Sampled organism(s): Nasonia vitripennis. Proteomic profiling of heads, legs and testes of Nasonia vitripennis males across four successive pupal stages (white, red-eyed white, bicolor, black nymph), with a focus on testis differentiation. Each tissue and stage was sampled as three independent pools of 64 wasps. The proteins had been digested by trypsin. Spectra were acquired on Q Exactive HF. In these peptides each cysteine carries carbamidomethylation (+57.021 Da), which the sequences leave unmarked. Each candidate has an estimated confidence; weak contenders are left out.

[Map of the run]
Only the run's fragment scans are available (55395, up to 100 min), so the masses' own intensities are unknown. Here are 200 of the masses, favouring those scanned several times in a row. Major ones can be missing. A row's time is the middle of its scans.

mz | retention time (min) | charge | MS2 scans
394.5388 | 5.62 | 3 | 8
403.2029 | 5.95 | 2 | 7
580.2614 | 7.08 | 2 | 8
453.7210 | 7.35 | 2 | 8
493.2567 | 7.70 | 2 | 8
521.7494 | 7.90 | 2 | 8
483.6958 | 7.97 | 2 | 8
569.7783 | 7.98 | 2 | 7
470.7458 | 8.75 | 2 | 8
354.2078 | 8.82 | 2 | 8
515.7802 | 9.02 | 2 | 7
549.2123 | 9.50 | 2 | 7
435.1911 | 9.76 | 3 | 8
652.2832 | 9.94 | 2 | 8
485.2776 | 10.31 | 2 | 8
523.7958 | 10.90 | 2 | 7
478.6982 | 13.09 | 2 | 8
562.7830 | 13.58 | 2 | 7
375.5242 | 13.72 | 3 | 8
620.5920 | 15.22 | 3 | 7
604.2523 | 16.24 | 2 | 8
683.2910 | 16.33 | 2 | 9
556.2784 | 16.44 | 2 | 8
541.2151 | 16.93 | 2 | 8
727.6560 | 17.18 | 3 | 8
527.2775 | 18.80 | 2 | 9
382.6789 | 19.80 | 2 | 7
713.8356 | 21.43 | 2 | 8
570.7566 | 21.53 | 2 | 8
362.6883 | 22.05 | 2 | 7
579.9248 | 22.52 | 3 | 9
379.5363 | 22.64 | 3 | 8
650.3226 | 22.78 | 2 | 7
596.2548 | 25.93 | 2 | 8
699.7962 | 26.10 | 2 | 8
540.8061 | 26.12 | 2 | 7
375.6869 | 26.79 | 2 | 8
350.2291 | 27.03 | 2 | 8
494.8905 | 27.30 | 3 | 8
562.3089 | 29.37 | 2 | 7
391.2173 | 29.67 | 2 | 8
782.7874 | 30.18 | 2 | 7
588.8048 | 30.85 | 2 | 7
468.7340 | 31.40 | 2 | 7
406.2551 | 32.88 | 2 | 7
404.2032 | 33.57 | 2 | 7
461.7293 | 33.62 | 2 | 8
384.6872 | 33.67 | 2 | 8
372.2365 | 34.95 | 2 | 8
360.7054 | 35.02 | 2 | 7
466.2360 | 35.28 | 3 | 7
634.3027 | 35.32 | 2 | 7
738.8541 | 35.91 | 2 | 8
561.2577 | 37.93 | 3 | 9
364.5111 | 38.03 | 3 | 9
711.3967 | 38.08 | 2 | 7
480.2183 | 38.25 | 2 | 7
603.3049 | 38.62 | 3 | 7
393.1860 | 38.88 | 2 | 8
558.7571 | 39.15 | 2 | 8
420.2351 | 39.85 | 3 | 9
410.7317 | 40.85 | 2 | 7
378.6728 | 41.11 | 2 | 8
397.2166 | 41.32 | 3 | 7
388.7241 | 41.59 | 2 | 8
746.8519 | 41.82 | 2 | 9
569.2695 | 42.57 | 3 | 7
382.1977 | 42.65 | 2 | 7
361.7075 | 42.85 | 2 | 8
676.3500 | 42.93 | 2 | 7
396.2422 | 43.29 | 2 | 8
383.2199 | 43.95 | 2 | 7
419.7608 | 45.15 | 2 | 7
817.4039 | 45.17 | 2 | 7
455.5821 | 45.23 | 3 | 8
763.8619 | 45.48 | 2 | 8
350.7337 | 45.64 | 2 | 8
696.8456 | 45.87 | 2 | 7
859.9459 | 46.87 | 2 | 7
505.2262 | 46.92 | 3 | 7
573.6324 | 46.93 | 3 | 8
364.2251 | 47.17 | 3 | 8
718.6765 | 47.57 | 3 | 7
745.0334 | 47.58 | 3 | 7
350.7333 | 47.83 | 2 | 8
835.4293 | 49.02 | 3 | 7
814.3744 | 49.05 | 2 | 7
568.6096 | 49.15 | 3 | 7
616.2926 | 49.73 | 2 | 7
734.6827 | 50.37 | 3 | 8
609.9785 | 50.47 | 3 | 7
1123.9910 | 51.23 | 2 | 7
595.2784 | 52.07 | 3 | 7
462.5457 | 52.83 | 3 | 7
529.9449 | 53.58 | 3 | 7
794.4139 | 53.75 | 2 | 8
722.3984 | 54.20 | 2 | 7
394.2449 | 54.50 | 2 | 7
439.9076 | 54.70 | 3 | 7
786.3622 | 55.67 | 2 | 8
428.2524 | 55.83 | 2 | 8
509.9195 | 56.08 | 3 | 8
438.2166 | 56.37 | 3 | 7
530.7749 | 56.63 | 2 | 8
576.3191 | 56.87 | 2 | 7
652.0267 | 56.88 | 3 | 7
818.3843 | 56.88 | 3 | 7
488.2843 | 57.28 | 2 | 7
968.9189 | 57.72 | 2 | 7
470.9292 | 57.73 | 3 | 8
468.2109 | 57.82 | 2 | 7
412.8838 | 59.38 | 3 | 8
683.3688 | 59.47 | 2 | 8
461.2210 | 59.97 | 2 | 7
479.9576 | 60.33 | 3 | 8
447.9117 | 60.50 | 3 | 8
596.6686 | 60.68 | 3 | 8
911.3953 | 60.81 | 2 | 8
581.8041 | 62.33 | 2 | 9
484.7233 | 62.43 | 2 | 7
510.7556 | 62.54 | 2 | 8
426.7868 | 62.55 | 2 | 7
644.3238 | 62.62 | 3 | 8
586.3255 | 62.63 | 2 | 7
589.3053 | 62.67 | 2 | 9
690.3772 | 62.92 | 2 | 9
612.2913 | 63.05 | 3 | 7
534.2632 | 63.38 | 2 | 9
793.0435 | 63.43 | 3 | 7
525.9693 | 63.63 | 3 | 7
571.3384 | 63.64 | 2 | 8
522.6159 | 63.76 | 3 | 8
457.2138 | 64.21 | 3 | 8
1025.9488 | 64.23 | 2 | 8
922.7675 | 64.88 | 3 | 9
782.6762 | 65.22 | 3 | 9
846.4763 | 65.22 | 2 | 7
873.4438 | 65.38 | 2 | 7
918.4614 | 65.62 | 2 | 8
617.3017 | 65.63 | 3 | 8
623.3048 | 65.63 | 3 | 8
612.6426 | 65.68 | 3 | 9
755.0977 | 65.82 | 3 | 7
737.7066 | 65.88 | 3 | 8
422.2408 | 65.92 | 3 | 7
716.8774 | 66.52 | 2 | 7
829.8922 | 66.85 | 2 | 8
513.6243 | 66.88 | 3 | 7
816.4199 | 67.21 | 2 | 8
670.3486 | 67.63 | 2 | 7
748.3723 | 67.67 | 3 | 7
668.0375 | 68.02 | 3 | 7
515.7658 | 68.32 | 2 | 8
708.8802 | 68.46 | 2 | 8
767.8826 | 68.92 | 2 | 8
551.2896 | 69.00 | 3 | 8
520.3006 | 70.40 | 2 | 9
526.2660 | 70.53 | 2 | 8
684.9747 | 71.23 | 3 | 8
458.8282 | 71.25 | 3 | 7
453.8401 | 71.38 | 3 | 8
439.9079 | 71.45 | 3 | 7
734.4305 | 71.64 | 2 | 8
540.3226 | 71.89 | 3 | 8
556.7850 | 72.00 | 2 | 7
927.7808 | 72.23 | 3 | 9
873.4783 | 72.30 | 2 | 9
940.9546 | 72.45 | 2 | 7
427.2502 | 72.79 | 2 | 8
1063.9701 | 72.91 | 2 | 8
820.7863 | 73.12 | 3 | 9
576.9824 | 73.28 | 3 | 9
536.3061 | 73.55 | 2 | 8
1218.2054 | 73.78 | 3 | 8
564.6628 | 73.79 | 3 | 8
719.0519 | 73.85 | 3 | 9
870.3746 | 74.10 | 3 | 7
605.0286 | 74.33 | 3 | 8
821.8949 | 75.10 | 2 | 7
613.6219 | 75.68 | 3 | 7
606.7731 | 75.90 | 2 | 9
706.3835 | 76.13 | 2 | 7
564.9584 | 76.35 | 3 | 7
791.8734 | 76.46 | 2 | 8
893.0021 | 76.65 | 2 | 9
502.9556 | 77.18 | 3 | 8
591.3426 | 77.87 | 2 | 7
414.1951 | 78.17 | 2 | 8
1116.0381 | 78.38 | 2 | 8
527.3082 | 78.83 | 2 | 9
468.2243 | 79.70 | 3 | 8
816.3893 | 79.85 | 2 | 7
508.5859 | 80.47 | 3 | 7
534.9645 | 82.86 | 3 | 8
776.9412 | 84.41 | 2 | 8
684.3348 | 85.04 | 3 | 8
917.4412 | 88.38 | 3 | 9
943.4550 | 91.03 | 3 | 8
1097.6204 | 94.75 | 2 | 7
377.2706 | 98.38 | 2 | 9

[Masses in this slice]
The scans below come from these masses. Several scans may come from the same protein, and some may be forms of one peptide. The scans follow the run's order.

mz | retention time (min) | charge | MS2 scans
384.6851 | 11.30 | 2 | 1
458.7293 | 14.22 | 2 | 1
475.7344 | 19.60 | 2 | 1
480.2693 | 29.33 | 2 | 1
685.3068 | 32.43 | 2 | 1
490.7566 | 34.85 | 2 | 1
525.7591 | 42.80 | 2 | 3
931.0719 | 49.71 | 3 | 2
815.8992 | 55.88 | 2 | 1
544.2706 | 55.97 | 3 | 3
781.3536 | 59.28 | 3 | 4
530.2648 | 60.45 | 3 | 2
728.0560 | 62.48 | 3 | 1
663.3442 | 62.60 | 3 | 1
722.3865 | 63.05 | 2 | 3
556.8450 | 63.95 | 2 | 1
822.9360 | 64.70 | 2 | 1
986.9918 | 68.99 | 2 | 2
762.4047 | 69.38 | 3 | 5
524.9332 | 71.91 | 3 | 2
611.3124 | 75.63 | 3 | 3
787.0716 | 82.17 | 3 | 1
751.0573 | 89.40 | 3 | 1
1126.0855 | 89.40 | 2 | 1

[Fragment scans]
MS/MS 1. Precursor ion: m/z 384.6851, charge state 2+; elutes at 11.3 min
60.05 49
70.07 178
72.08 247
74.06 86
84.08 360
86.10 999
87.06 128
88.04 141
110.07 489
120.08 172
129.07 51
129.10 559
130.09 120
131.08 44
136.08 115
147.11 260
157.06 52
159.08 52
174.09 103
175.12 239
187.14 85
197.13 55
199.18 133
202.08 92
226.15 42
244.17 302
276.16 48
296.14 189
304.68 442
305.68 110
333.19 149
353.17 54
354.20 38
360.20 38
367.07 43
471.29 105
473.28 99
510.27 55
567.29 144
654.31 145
Ion assignments:
- y1 +R, 175.12
- y2 +T, 276.16
- y4 +SF, 510.27
- y5 +G, 567.29
- y6 +S, 654.31
- b2 +NS, 202.08
- a1, 87.06
- a2, 174.09
- imm(S), 60.05
- imm(T), 74.06
- imm(F), 120.08
Peptide candidates:
1) NSGSFTR (confident, 99%)
Protein: ATP-citrate synthase (100119651, A0A7M7H182)

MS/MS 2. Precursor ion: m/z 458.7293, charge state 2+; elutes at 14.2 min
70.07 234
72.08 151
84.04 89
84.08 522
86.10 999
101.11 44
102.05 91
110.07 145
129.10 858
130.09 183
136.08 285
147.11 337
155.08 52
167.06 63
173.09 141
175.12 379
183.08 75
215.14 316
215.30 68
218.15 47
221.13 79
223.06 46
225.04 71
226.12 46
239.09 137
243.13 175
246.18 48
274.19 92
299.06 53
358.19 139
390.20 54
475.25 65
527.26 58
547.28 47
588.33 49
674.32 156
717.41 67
Ion assignments:
- y1 +K, 147.11
- y5, 674.32
- b2 +IE, 243.13
- b3 +F, 390.20
- b4 +H, 527.26
- y1-H2O, 129.10
- y1-NH3, 130.09
- a2, 215.14
- imm(E-H2O), 84.04
- imm(K-NH3), 84.08
- imm(L/I), 86.10
- imm(K), 101.11
- imm(E), 102.05
- imm(H), 110.07
Peptide candidates:
1) IEFHNEK (confident, 99%)
Protein: AMMECR1 domain-containing protein (A0A7M7QBV7)

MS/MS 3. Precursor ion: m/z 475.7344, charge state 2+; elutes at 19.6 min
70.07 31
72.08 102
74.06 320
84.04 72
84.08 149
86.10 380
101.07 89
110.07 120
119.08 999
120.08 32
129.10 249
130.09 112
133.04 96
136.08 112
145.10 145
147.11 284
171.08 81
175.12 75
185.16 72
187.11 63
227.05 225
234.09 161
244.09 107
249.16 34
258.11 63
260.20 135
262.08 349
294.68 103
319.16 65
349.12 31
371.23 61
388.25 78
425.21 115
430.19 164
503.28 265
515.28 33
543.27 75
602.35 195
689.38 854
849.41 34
Ion assignments:
- y1 +K, 147.11
- y2 +I, 260.20
- y3 +Q, 388.25
- y4 +D, 503.28
- y5 +V, 602.35
- y6 +S, 689.38
- y7 +C, 849.41
- y7^2, 425.21
- b2 +TC, 262.08
- b3 +S, 349.12
- y1-H2O, 129.10
- y1-NH3, 130.09
- y3-NH3, 371.23
- a1, 74.06
- a2, 234.09
- internal-SV, 187.11
- internal-DQ, 244.09
- internal-SVDQ, 430.19
- imm(V), 72.08
- imm(Q-NH3), 84.04
- imm(K-NH3), 84.08
- imm(L/I), 86.10
- imm(Q), 101.07
- imm(C(cam)), 133.04
Peptide candidates:
1) TCSVDQIK (confident, 99%)
Protein: Tetraspanin (100117457, A0A7M7HIT4)

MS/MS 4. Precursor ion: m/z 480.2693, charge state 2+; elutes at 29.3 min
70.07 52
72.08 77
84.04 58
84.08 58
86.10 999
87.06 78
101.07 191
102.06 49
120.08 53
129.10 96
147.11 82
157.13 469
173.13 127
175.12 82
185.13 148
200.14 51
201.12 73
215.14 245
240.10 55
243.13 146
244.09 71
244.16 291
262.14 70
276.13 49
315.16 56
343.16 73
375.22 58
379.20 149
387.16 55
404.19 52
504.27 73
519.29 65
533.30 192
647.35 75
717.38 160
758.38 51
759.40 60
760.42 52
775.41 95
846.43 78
Ion assignments:
- y1 +K, 147.11
- y2 +P, 244.16
- y4 +FQ, 519.29
- y5 +Q, 647.35
- y6 +Q, 775.41
- b2 +AL, 185.13
- y1-H2O, 129.10
- y6-NH3, 758.38
- a2, 157.13
- internal-QF, 276.13
- internal-QQF, 404.19
- imm(P), 70.07
- imm(Q-NH3), 84.04
- imm(K-NH3), 84.08
- imm(L/I), 86.10
- imm(Q), 101.07
- imm(F), 120.08
Peptide candidates:
1) ALQQFQPK (confident, 99%)
Protein: ATP-citrate synthase (100119651, A0A7M7H182)

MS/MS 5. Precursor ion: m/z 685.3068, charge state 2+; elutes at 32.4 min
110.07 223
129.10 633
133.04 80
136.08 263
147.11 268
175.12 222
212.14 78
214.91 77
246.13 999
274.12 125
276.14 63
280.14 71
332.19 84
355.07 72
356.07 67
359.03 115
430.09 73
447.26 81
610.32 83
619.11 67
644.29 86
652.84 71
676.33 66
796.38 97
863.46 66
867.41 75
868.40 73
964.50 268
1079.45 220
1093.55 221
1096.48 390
Ion assignments:
- y1 +K, 147.11
- y4 +SNV, 447.26
- y5 +Y, 610.32
- y7 +AD, 796.38
- y8 +A, 867.41
- y10 +ND, 1096.48
- b2 +CI, 274.12
- y1-H2O, 129.10
- y10-NH3, 1079.45
- a1, 133.04
- a2, 246.13
- imm(Y), 136.08
Peptide candidates:
1) CINDAADYSNVK (confident, 99%)
Protein: Uncharacterized protein (A0A7M6UNA1)
Probable second peptide in the scan: M[+15.9949]KETAEAFLGQK, charge 2, m/z 684.84; its peaks: b2 276.14, y3 332.19, y8 863.46, y9 964.50, y10 1093.55

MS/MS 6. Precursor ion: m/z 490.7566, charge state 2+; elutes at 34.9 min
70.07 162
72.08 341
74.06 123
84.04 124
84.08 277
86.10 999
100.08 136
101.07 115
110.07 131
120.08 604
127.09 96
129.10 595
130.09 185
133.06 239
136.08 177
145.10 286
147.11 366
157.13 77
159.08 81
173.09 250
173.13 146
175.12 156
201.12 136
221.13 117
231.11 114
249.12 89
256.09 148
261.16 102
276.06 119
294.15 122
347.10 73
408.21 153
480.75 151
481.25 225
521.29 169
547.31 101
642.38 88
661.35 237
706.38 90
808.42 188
Ion assignments:
- y1 +K, 147.11
- y5, 547.31
- y6 +N, 661.35
- y7 +F, 808.42
- b2 +AT, 173.09
- y1-H2O, 129.10
- y1-NH3, 130.09
- a2, 145.10
- imm(T), 74.06
- imm(K-NH3), 84.08
- imm(L/I), 86.10
- imm(F), 120.08
Peptide candidates:
1) ATFNTDAIK (confident, 99%)
Protein: Nesprin-1 (A0A7M7IQN9)

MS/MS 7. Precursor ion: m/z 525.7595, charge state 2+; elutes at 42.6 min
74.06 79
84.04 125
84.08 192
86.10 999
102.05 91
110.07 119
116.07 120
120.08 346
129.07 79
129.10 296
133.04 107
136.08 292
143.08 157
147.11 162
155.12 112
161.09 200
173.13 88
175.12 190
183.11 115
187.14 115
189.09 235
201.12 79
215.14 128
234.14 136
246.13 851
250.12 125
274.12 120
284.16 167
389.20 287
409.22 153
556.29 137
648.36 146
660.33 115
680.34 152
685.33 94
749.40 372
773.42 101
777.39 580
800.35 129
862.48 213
Ion assignments:
- y1 +K, 147.11
- y5, 680.34
- y6 +P, 777.39
- y6^2, 389.20
- b2 +CL, 274.12
- y1-H2O, 129.10
- a1, 133.04
- a2, 246.13
- imm(K-NH3), 84.08
- imm(L/I), 86.10
- imm(Y), 136.08
Peptide candidates:
1) CLPPIYCK (probable, 90%)
Protein: ATP-citrate synthase (100119651, A0A7M7H182)

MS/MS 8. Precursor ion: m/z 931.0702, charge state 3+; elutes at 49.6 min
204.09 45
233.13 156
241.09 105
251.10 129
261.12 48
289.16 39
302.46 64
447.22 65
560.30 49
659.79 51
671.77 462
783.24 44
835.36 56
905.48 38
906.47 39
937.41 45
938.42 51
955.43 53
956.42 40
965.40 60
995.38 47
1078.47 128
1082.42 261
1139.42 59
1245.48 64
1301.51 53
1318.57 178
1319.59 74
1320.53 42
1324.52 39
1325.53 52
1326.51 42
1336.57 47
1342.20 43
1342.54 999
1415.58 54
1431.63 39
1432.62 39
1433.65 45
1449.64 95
Ion assignments:
- y4, 447.22
- y5 +I, 560.30
- y7 +CD, 835.36
- y8 +C, 995.38
- y9 +S, 1082.42
- y10 +Y, 1245.48
- y11 +P, 1342.54
- y11^2, 671.77
- b8, 965.40
- b9 +I, 1078.47
- b12 +NGS, 1336.57
- b13 +I, 1449.64
- y11-H2O, 1324.52
- y11-NH3, 1325.53
- b12-H2O, 1318.57
- b12-H2O^2, 659.79
- b13-H2O, 1431.63
- b13-NH3, 1432.62
- a2, 251.10
- internal-PY-CO, 233.13
- internal-PY, 261.12
- internal-PYSCCD, 783.24
Peptide candidates:
1) DYTNNDKNINGSIPYSCCDINEGK (probable, 90%)
Protein: Tetraspanin (100117457, A0A7M7HIT4)

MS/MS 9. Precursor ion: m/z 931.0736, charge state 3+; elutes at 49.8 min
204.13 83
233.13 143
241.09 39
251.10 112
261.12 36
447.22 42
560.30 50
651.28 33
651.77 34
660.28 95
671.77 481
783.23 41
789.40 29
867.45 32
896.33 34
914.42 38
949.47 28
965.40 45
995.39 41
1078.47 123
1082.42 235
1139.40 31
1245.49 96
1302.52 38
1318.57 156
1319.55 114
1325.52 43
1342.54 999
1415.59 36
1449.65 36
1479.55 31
The same precursor as scan 8 and at about the same time. The peaks in common include scan 8's b13, y4, y5, y8, y9, y10, y11 and y11^2.
Ion assignments:
- y2 +GK, 204.13
- y4 +NE, 447.22
- y5 +I, 560.30
- y8 +CCD, 995.39
- y9 +S, 1082.42
- y10 +Y, 1245.49
- y11 +P, 1342.54
- y11^2, 671.77
- b8, 965.40
- b9 +I, 1078.47
- b13, 1449.65
- y11-NH3, 1325.52
- b12-H2O, 1318.57
- b12-NH3, 1319.55
- b12-NH3^2, 660.28
- a2, 251.10
- internal-PY-CO, 233.13
- internal-PY, 261.12
Peptide candidates:
1) DYTNNDKNINGSIPYSCCDINEGK (probable, 90%)
Protein: Tetraspanin (100117457, A0A7M7HIT4)

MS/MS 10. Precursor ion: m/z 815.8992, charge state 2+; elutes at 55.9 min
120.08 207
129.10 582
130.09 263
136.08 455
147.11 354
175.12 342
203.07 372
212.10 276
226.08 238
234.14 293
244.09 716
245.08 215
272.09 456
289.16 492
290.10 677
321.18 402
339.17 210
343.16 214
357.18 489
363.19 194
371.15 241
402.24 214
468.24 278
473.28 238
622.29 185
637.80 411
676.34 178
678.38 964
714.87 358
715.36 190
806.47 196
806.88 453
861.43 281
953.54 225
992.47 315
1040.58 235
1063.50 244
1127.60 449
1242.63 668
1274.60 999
Ion assignments:
- y1 +K, 147.11
- y2 +S, 234.14
- y3 +S, 321.18
- y4 +F, 468.24
- y6 +PL, 678.38
- y7 +K, 806.47
- y8 +F, 953.54
- y9 +S, 1040.58
- y10 +S, 1127.60
- y11 +D, 1242.63
- y13^2 +SV, 714.87
- b2 +SD, 203.07
- b3 +S, 290.10
- y1-H2O, 129.10
- y1-NH3, 130.09
- b3-H2O, 272.09
- b4-H2O, 371.15
- precursor-H2O^2, 806.88
- imm(F), 120.08
Peptide candidates:
1) SDSVDSSFKPLFSSK (confident, 99%)
Protein: ATP-citrate synthase (100119651, A0A7M7H182)
Probable second peptide in the scan: QDLPNAMNAAEITDK, charge 2, m/z 815.89; its peaks: b2 244.09, b3 357.18, y3 363.19, y8 861.43, y9 992.47, y10 1063.50, y12 1274.60

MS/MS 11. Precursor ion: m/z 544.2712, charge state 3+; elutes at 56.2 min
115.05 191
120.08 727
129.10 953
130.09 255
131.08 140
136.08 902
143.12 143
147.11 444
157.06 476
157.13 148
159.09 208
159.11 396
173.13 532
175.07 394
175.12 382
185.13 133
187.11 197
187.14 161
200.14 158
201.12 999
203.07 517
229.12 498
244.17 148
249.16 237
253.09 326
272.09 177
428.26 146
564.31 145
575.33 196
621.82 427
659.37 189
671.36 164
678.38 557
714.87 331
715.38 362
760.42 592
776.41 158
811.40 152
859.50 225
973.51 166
Same neutral mass as scan 10, at another charge and at about the same time. Shared peaks include that scan's b2, y1, y6 and y13^2.
Ion assignments:
- y1 +K, 147.11
- y6, 678.38
- y10^2, 564.31
- y11^2 +D, 621.82
- y12^2 +V, 671.36
- y13^2 +S, 714.87
- b2 +SD, 203.07
- y1-H2O, 129.10
- y1-NH3, 130.09
- b3-H2O, 272.09
- a2, 175.07
- imm(F), 120.08
Peptide candidates:
1) SDSVDSSFKPLFSSK (probable, 90%)
Protein: ATP-citrate synthase (100119651, A0A7M7H182)

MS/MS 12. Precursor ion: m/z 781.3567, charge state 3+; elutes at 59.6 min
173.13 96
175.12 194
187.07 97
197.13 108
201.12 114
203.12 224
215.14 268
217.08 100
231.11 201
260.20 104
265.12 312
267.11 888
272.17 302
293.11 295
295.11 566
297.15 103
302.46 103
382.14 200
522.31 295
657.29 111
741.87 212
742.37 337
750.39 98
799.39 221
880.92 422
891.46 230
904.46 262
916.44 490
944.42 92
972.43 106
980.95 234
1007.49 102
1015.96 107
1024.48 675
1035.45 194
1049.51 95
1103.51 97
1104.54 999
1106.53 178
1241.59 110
Ion assignments:
- y1 +R, 175.12
- y6, 750.39
- y8 +QE, 1007.49
- y9 +P, 1104.54
- y10 +H, 1241.59
- y14^2, 799.39
- y15^2 +Y, 880.92
- y16^2 +A, 916.44
- y17^2 +E, 980.95
- y18^2 +S, 1024.48
- b2 +M[+15.9949]F, 295.11
- b3 +S, 382.14
- y18-NH3^2, 1015.96
- b2-CH4SO, 231.11
- a2, 267.11
- internal-DA, 187.07
- internal-SE, 217.08
Peptide candidates:
1) M[+15.9949]FSEAYDAGLHPQEFVNNTR (confident, 99%)
Protein: ATP-citrate synthase (100119651, A0A7M7H182)

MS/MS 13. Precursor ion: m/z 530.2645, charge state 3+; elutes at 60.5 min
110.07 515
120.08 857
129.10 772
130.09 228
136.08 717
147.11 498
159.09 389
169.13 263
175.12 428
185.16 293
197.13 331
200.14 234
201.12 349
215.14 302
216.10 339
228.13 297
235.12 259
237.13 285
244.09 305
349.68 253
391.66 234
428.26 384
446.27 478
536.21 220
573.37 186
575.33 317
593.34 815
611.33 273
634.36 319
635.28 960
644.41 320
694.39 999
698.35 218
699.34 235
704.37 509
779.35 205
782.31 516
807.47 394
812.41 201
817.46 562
Ion assignments:
- y1 +R, 175.12
- y4 +ASL, 446.27
- y5 +F, 593.34
- y6 +T, 694.39
- y7 +I, 807.47
- b2 +HP, 235.12
- b5 +DAD, 536.21
- b6 +V, 635.28
- b7 +M[+15.9949], 782.31
- b7^2, 391.66
- y4-H2O, 428.26
- y5-H2O, 575.33
- internal-IT-H2O, 197.13
- internal-SL, 201.12
- internal-IT, 215.14
- imm(H), 110.07
- imm(F), 120.08
Peptide candidates:
1) HPDADVM[+15.9949]ITFASLR (confident, 99%)
Protein: ATP-citrate synthase (100119651, A0A7M7H182)

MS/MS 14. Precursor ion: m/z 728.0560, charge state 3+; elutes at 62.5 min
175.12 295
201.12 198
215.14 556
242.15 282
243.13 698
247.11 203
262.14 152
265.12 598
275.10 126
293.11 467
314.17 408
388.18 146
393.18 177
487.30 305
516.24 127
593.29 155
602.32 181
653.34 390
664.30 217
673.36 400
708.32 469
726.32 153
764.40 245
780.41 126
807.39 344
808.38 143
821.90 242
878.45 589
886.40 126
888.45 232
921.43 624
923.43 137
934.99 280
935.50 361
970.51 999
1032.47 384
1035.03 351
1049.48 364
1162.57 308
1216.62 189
Ion assignments:
- y1 +R, 175.12
- y4 +ALQ, 487.30
- y5 +D, 602.32
- y6 +A, 673.36
- y8 +SQ, 888.45
- y14^2, 764.40
- y15^2 +D, 821.90
- y16^2 +L, 878.45
- y17^2 +L, 934.99
- y18^2 +A, 970.51
- y19^2 +E, 1035.03
- b2 +IE, 243.13
- b3 +A, 314.17
- a2, 215.14
- internal-LQ, 242.15
- y17^2 M+1, 935.50
Peptide candidates:
1) IEALLDRLPSGESQADALQR (confident, 99%)
Protein: Nesprin-1 (A0A7M7IQN9)

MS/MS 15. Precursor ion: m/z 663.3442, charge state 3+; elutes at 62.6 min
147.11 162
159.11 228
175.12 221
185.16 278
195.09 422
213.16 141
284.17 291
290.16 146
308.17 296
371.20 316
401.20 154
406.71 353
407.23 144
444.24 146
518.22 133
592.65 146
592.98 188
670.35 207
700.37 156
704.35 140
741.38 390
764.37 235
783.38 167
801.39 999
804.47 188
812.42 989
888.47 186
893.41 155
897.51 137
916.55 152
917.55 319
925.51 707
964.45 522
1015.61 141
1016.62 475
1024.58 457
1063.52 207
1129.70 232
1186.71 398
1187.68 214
Ion assignments:
- y1 +K, 147.11
- y2 +H, 284.17
- y7, 801.39
- y7^2, 401.20
- y8 +Y, 964.45
- y9 +V, 1063.52
- b6, 670.35
- b7 +A, 741.38
- b7^2, 371.20
- b8 +A, 812.42
- b8^2, 406.71
- b9 +L, 925.51
- b10 +V, 1024.58
- y7-H2O, 783.38
- y13-H2O^2, 700.37
- internal-LV-CO, 185.16
- internal-LV, 213.16
- internal-PFTGD, 518.22
Peptide candidates:
1) RTEPSVAALVYPFTGDHK (confident, 99%)
Protein: ATP-citrate synthase (100119651, A0A7M7H182)

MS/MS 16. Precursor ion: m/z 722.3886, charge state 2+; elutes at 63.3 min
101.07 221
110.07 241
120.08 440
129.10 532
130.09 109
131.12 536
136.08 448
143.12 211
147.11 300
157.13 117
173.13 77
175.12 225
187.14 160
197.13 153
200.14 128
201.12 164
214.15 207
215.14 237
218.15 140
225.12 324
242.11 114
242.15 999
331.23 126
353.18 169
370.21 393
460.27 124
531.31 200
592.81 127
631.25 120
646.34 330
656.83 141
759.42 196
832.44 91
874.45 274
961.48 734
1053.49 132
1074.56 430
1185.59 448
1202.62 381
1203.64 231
Ion assignments:
- y1 +K, 147.11
- y2 +A, 218.15
- y3 +L, 331.23
- y4 +E, 460.27
- y5 +A, 531.31
- y6 +D, 646.34
- y7 +I, 759.42
- y8 +D, 874.45
- y9 +S, 961.48
- y10 +L, 1074.56
- y11 +Q, 1202.62
- b2 +LQ, 242.15
- b3 +Q, 370.21
- y1-H2O, 129.10
- y1-NH3, 130.09
- y2-H2O, 200.14
- y2-NH3, 201.12
- y11-NH3, 1185.59
- y11-H2O^2, 592.81
- y12-H2O^2, 656.83
- b2-NH3, 225.12
- b3-NH3, 353.18
- a2, 214.15
- imm(Q), 101.07
Peptide candidates:
1) LQQLSDIDAELAK (confident, 99%)
Protein: Nesprin-1 (A0A7M7IQN9)

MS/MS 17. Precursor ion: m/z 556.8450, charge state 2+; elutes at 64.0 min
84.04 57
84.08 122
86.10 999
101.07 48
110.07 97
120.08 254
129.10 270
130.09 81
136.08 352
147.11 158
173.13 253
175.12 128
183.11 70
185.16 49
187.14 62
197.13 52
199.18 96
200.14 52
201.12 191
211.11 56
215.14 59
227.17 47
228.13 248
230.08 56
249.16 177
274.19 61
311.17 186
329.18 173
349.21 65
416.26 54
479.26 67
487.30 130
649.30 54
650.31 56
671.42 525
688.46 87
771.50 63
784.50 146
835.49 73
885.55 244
Ion assignments:
- y1 +R, 175.12
- y3 +LQ, 416.26
- y4 +A, 487.30
- y6 +IA, 671.42
- y7 +I, 784.50
- y8 +T, 885.55
- b2 +IN, 228.13
- b3 +T, 329.18
- b2-NH3, 211.11
- b3-H2O, 311.17
- a2, 200.14
- internal-TI-CO, 187.14
- internal-TI-H2O, 197.13
- internal-II-CO, 199.18
- internal-TI, 215.14
- internal-II, 227.17
- imm(Q-NH3), 84.04
- imm(L/I), 86.10
- imm(Q), 101.07
Peptide candidates:
1) INTIIAALQR (confident, 99%)
Protein: Nesprin-1 (A0A7M7IQN9)

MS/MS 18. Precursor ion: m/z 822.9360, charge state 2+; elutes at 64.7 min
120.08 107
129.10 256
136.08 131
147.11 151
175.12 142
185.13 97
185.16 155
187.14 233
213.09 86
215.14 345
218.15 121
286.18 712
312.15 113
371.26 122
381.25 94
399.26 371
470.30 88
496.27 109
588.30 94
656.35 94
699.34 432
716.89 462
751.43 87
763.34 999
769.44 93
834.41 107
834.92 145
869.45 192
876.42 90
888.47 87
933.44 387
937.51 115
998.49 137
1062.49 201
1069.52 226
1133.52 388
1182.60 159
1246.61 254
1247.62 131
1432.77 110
Ion assignments:
- y1 +R, 175.12
- y6, 763.34
- y7 +I, 876.42
- y8 +G, 933.44
- y9 +E, 1062.49
- y10 +A, 1133.52
- y11 +I, 1246.61
- b2 +TI, 215.14
- b3 +A, 286.18
- b4 +I, 399.26
- b8, 769.44
- y6-CH4SO, 699.34
- y9-CH4SO, 998.49
- y11-CH4SO, 1182.60
- b4-H2O, 381.25
- b8-H2O, 751.43
- a2, 187.14
- a4, 371.26
- internal-IA, 185.13
Peptide candidates:
1) TIAIIAEGIPENM[+15.9949]TR (confident, 99%)
Protein: ATP-citrate synthase (100119651, A0A7M7H182)

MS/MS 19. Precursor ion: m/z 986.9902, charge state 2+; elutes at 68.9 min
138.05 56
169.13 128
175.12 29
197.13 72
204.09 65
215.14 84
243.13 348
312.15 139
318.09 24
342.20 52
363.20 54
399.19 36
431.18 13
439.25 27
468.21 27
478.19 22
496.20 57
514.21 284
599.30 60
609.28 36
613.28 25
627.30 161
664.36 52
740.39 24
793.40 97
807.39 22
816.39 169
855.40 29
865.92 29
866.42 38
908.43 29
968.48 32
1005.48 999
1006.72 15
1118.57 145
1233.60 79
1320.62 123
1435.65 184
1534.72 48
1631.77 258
Ion assignments:
- y1 +R, 175.12
- y3 +TS, 363.20
- y6 +STI, 664.36
- y7 +E, 793.40
- y8 +D, 908.43
- y9 +P, 1005.48
- y10 +I, 1118.57
- y11 +D, 1233.60
- y12 +S, 1320.62
- y13 +D, 1435.65
- y14 +V, 1534.72
- y15 +P, 1631.77
- y15^2, 816.39
- y16^2 +V, 865.92
- b2 +LE, 243.13
- b3 +V, 342.20
- b4 +P, 439.25
- b7 +VDS, 740.39
- b8 +D, 855.40
- b9 +I, 968.48
- y15-H2O^2, 807.39
- a2, 215.14
- internal-VP-CO, 169.13
- internal-VP, 197.13
- internal-PVD, 312.15
- internal-DSD, 318.09
- internal-PVDS, 399.19
- internal-DSDI, 431.18
- internal-PVDSD, 514.21
- internal-PVDSDI, 627.30
- y16^2 M+1, 866.42
Peptide candidates:
1) LEVPVDSDIPDESTITSR (confident, 99%)
Protein: ATP-citrate synthase (100119651, A0A7M7H182)

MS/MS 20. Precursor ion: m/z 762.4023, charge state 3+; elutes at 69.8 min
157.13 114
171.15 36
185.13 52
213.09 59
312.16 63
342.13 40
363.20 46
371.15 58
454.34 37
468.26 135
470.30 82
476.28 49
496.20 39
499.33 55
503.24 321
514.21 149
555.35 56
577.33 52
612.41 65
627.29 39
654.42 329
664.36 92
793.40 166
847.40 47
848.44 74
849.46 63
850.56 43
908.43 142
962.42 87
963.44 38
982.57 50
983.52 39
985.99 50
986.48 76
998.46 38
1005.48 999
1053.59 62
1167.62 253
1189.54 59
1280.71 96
Relative to scan 19, this peptide measures about 312.22 Da heavier. Shared peaks include scan 19's y3, y6, y7, y8 and y9. Moved by the same mass: that scan's b2 to 555.35 (b5 here), b3 to 654.42 (b6 here), b8 to 1167.62 (b11 here), b9 to 1280.71 (b12 here).
Ion assignments:
- y3 +TSR, 363.20
- y4 +I, 476.28
- y5 +T, 577.33
- y6 +S, 664.36
- y7 +E, 793.40
- y8 +D, 908.43
- y9 +P, 1005.48
- y9^2, 503.24
- b2 +AL, 185.13
- b5 +KLE, 555.35
- b6 +V, 654.42
- b11, 1167.62
- b12 +I, 1280.71
- a2, 157.13
- internal-PD, 213.09
- internal-PVD, 312.16
- internal-PDE, 342.13
- internal-KLEV, 470.30
- internal-PVDSD, 514.21
Peptide candidates:
1) ALKLEVPVDSDIPDESTITSR (confident, 99%)
Protein: ATP-citrate synthase (100119651, A0A7M7H182)

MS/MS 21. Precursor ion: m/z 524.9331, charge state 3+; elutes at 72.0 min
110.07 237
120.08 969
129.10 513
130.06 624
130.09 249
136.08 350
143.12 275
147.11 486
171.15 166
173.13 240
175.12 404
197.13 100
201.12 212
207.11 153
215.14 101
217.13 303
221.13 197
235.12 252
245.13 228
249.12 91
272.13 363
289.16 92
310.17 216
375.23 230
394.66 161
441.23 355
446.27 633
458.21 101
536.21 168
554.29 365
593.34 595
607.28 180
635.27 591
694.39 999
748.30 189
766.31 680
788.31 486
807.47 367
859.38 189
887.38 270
Relative to scan 13, this peptide measures about 15.99 Da lighter. Shared peaks include that scan's b2, b5, b6, y1, y4, y5, y6 and y7. Shifted by that mass: scan 13's b7 to 766.31.
Ion assignments:
- y1 +R, 175.12
- y3 +SL, 375.23
- y4 +A, 446.27
- y5 +F, 593.34
- y6 +T, 694.39
- y7 +I, 807.47
- b2 +HP, 235.12
- b5 +DAD, 536.21
- b6 +V, 635.27
- b7 +M, 766.31
- b7-H2O, 748.30
- a6, 607.28
- internal-SL-CO, 173.13
- internal-IT-H2O, 197.13
- internal-SL, 201.12
- internal-IT, 215.14
- internal-TF-CO, 221.13
- internal-TF, 249.12
- imm(H), 110.07
- imm(F), 120.08
Peptide candidates:
1) HPDADVMITFASLR (confident, 99%)
Protein: ATP-citrate synthase (100119651, A0A7M7H182)

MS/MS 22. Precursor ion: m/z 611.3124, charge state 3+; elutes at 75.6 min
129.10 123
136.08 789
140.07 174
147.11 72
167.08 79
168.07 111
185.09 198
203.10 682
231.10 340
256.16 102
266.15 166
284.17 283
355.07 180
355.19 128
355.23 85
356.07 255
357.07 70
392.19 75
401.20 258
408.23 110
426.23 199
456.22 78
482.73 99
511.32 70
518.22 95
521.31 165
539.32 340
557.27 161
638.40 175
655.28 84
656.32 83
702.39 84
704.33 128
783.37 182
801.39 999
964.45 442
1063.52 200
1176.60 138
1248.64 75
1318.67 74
Against scan 15, the neutral mass is about 156.10 Da lighter. The peaks in common include scan 15's y1, y2, y7, y7^2, y8 and y9. Shifted by that mass: that scan's b8 to 656.32 (b7 here).
Ion assignments:
- y1 +K, 147.11
- y2 +H, 284.17
- y4 +GD, 456.22
- y5 +T, 557.27
- y6 +F, 704.33
- y7 +P, 801.39
- y7^2, 401.20
- y8 +Y, 964.45
- y8^2, 482.73
- y9 +V, 1063.52
- y10 +L, 1176.60
- y12 +AA, 1318.67
- b2 +TE, 231.10
- b7, 656.32
- y1-H2O, 129.10
- y7-H2O, 783.37
- y7-H2O^2, 392.19
- a2, 203.10
- internal-PS-H2O, 167.08
- internal-PS, 185.09
- internal-AAL, 256.16
- internal-VAAL, 355.23
- internal-PSVAA, 426.23
- internal-PFTGD, 518.22
- internal-PFTGDH, 655.28
- imm(Y), 136.08
Peptide candidates:
1) TEPSVAALVYPFTGDHK (confident, 99%)
Protein: ATP-citrate synthase (100119651, A0A7M7H182)

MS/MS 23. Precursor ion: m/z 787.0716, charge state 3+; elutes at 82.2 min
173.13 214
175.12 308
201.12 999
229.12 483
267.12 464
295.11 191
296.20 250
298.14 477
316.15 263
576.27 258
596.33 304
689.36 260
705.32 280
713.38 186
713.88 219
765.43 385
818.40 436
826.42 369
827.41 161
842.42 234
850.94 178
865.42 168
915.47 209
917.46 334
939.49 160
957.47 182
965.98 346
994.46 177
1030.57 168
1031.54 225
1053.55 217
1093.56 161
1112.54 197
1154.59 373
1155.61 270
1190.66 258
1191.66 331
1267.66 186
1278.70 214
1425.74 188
Ion assignments:
- y1 +R, 175.12
- y6, 689.36
- y7 +H, 826.42
- y8 +L, 939.49
- y9 +N, 1053.55
- y10 +T, 1154.59
- y11 +L, 1267.66
- y13 +SA, 1425.74
- y13^2, 713.38
- y15^2 +QF, 850.94
- y16^2 +E, 915.47
- y17^2 +T, 965.98
- b2 +DL, 229.12
- b3 +S, 316.15
- b17^2, 957.47
- y15-NH3^2, 842.42
- b3-H2O, 298.14
- b15-NH3^2, 827.41
- a2, 201.12
- y13^2 M+1, 713.88
Peptide candidates:
1) DLSLTEQFSALTNLHNESLAR (confident, 99%)
Protein: Nesprin-1 (A0A7M7IQN9)

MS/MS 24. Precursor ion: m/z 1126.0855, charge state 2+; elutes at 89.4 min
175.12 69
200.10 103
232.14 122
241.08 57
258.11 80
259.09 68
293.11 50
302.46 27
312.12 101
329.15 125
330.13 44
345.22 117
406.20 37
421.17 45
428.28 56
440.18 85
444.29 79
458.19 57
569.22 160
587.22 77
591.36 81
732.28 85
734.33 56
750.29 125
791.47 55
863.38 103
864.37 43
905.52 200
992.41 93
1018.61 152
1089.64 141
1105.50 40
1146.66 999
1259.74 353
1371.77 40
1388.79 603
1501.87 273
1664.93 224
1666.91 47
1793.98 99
Ion assignments:
- y1 +R, 175.12
- y2 +G, 232.14
- y3 +L, 345.22
- y4 +V, 444.29
- y5 +F, 591.36
- y7 +SL, 791.47
- y8 +N, 905.52
- y9 +I, 1018.61
- y10 +A, 1089.64
- y11 +G, 1146.66
- y12 +I, 1259.74
- y13 +E, 1388.79
- y14 +I, 1501.87
- y15 +Y, 1664.93
- y16 +E, 1793.98
- b2 +EE, 259.09
- b3 +A, 330.13
- b4 +Q, 458.19
- b5 +E, 587.22
- b6 +Y, 750.29
- b7 +I, 863.38
- b8 +E, 992.41
- b9 +I, 1105.50
- y13-NH3, 1371.77
- b2-H2O, 241.08
- b3-H2O, 312.12
- b4-H2O, 440.18
- b5-H2O, 569.22
- b6-H2O, 732.28
- internal-AQ, 200.10
- internal-QE, 258.11
- internal-EY, 293.11
- internal-EAQ, 329.15
- internal-EYI, 406.20
- internal-QEY, 421.17
Peptide candidates:
1) EEAQEYIEIGAINSLFVLGR (confident, 99%)
Protein: ATP-citrate synthase (100119651, A0A7M7H182)

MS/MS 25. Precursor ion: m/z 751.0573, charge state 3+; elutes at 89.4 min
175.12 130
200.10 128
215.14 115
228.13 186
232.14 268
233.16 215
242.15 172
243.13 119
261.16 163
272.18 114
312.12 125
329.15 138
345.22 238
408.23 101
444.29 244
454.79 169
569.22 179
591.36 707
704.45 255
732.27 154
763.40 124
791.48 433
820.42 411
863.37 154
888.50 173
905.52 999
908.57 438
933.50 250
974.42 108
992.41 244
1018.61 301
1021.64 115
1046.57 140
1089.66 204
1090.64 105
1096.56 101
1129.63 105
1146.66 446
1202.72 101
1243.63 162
The same neutral mass as scan 24, at another charge and at about the same time. Recurring here: scan 24's y2, y3, y4, y5, y7, y8, y9 and y11.
Ion assignments:
- y1 +R, 175.12
- y2 +G, 232.14
- y3 +L, 345.22
- y4 +V, 444.29
- y5 +F, 591.36
- y6 +L, 704.45
- y7 +S, 791.48
- y8 +N, 905.52
- y9 +I, 1018.61
- y11 +GA, 1146.66
- b7, 863.37
- b8 +E, 992.41
- y8-NH3, 888.50
- y11-NH3, 1129.63
- b3-H2O, 312.12
- b5-H2O, 569.22
- b8-H2O, 974.42
- internal-AQ, 200.10
- internal-IE-CO, 215.14
- internal-IN, 228.13
- internal-LF-CO, 233.16
- internal-IGA, 242.15
- internal-IE, 243.13
- internal-LF, 261.16
- internal-EAQ, 329.15
Peptide candidates:
1) EEAQEYIEIGAINSLFVLGR (confident, 99%)
Protein: ATP-citrate synthase (100119651, A0A7M7H182)

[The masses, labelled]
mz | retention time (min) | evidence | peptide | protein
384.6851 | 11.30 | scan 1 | NSGSFTR | ATP-citrate synthase (A0A7M7H182)
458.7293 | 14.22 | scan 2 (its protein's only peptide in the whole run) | IEFHNEK | AMMECR1 domain-containing protein (A0A7M7QBV7) (rests on one peptide)
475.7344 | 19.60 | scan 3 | TCSVDQIK | Tetraspanin (A0A7M7HIT4)
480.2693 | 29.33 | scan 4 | ALQQFQPK | ATP-citrate synthase (A0A7M7H182)
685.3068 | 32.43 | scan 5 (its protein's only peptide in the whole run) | CINDAADYSNVK | Uncharacterized protein (A0A7M6UNA1) (rests on one peptide)
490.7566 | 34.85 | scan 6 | ATFNTDAIK | Nesprin-1 (A0A7M7IQN9)
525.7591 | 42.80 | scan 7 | CLPPIYCK | ATP-citrate synthase (A0A7M7H182)
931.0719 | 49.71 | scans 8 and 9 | DYTNNDKNINGSIPYSCCDINEGK | Tetraspanin (A0A7M7HIT4)
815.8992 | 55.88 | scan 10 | SDSVDSSFKPLFSSK | ATP-citrate synthase (A0A7M7H182)
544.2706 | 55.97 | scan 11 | SDSVDSSFKPLFSSK | ATP-citrate synthase (A0A7M7H182)
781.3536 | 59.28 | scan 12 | M[+15.9949]FSEAYDAGLHPQEFVNNTR | ATP-citrate synthase (A0A7M7H182)
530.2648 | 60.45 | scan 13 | HPDADVM[+15.9949]ITFASLR | ATP-citrate synthase (A0A7M7H182)
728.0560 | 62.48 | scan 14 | IEALLDRLPSGESQADALQR | Nesprin-1 (A0A7M7IQN9)
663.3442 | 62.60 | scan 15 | RTEPSVAALVYPFTGDHK | ATP-citrate synthase (A0A7M7H182)
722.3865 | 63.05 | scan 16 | LQQLSDIDAELAK | Nesprin-1 (A0A7M7IQN9)
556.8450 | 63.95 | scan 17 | INTIIAALQR | Nesprin-1 (A0A7M7IQN9)
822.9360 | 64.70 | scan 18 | TIAIIAEGIPENM[+15.9949]TR | ATP-citrate synthase (A0A7M7H182)
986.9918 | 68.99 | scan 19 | LEVPVDSDIPDESTITSR | ATP-citrate synthase (A0A7M7H182)
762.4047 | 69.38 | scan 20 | ALKLEVPVDSDIPDESTITSR | ATP-citrate synthase (A0A7M7H182)
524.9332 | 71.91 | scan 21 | HPDADVMITFASLR | ATP-citrate synthase (A0A7M7H182)
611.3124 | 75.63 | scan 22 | TEPSVAALVYPFTGDHK | ATP-citrate synthase (A0A7M7H182)
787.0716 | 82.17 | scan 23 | DLSLTEQFSALTNLHNESLAR | Nesprin-1 (A0A7M7IQN9)
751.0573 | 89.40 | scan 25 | EEAQEYIEIGAINSLFVLGR | ATP-citrate synthase (A0A7M7H182)
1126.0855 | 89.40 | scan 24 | EEAQEYIEIGAINSLFVLGR | ATP-citrate synthase (A0A7M7H182)

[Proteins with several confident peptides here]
- Scans 1, 4, 7, 10, 11, 12, 13, 15, 18, 19, 20, 21, 22, 24 and 25: 12 peptides of ATP-citrate synthase (100119651, A0A7M7H182). These scans cover residues 148-168, 360-367, 469-483, 508-525, 550-563, 580-594, 868-875, 932-951 and 1026-1052 of its 1087 residues.
- Scans 3, 8 and 9: 2 peptides of Tetraspanin (100117457, A0A7M7HIT4). These scans cover residues 154-185 of its 240 residues.
- Scans 6, 14, 16, 17 and 23: 5 peptides of Nesprin-1 (A0A7M7IQN9). These scans cover residues 14554-14574, 14630-14649, 14991-14999, 15128-15137 and 15182-15194 of its 15739 residues.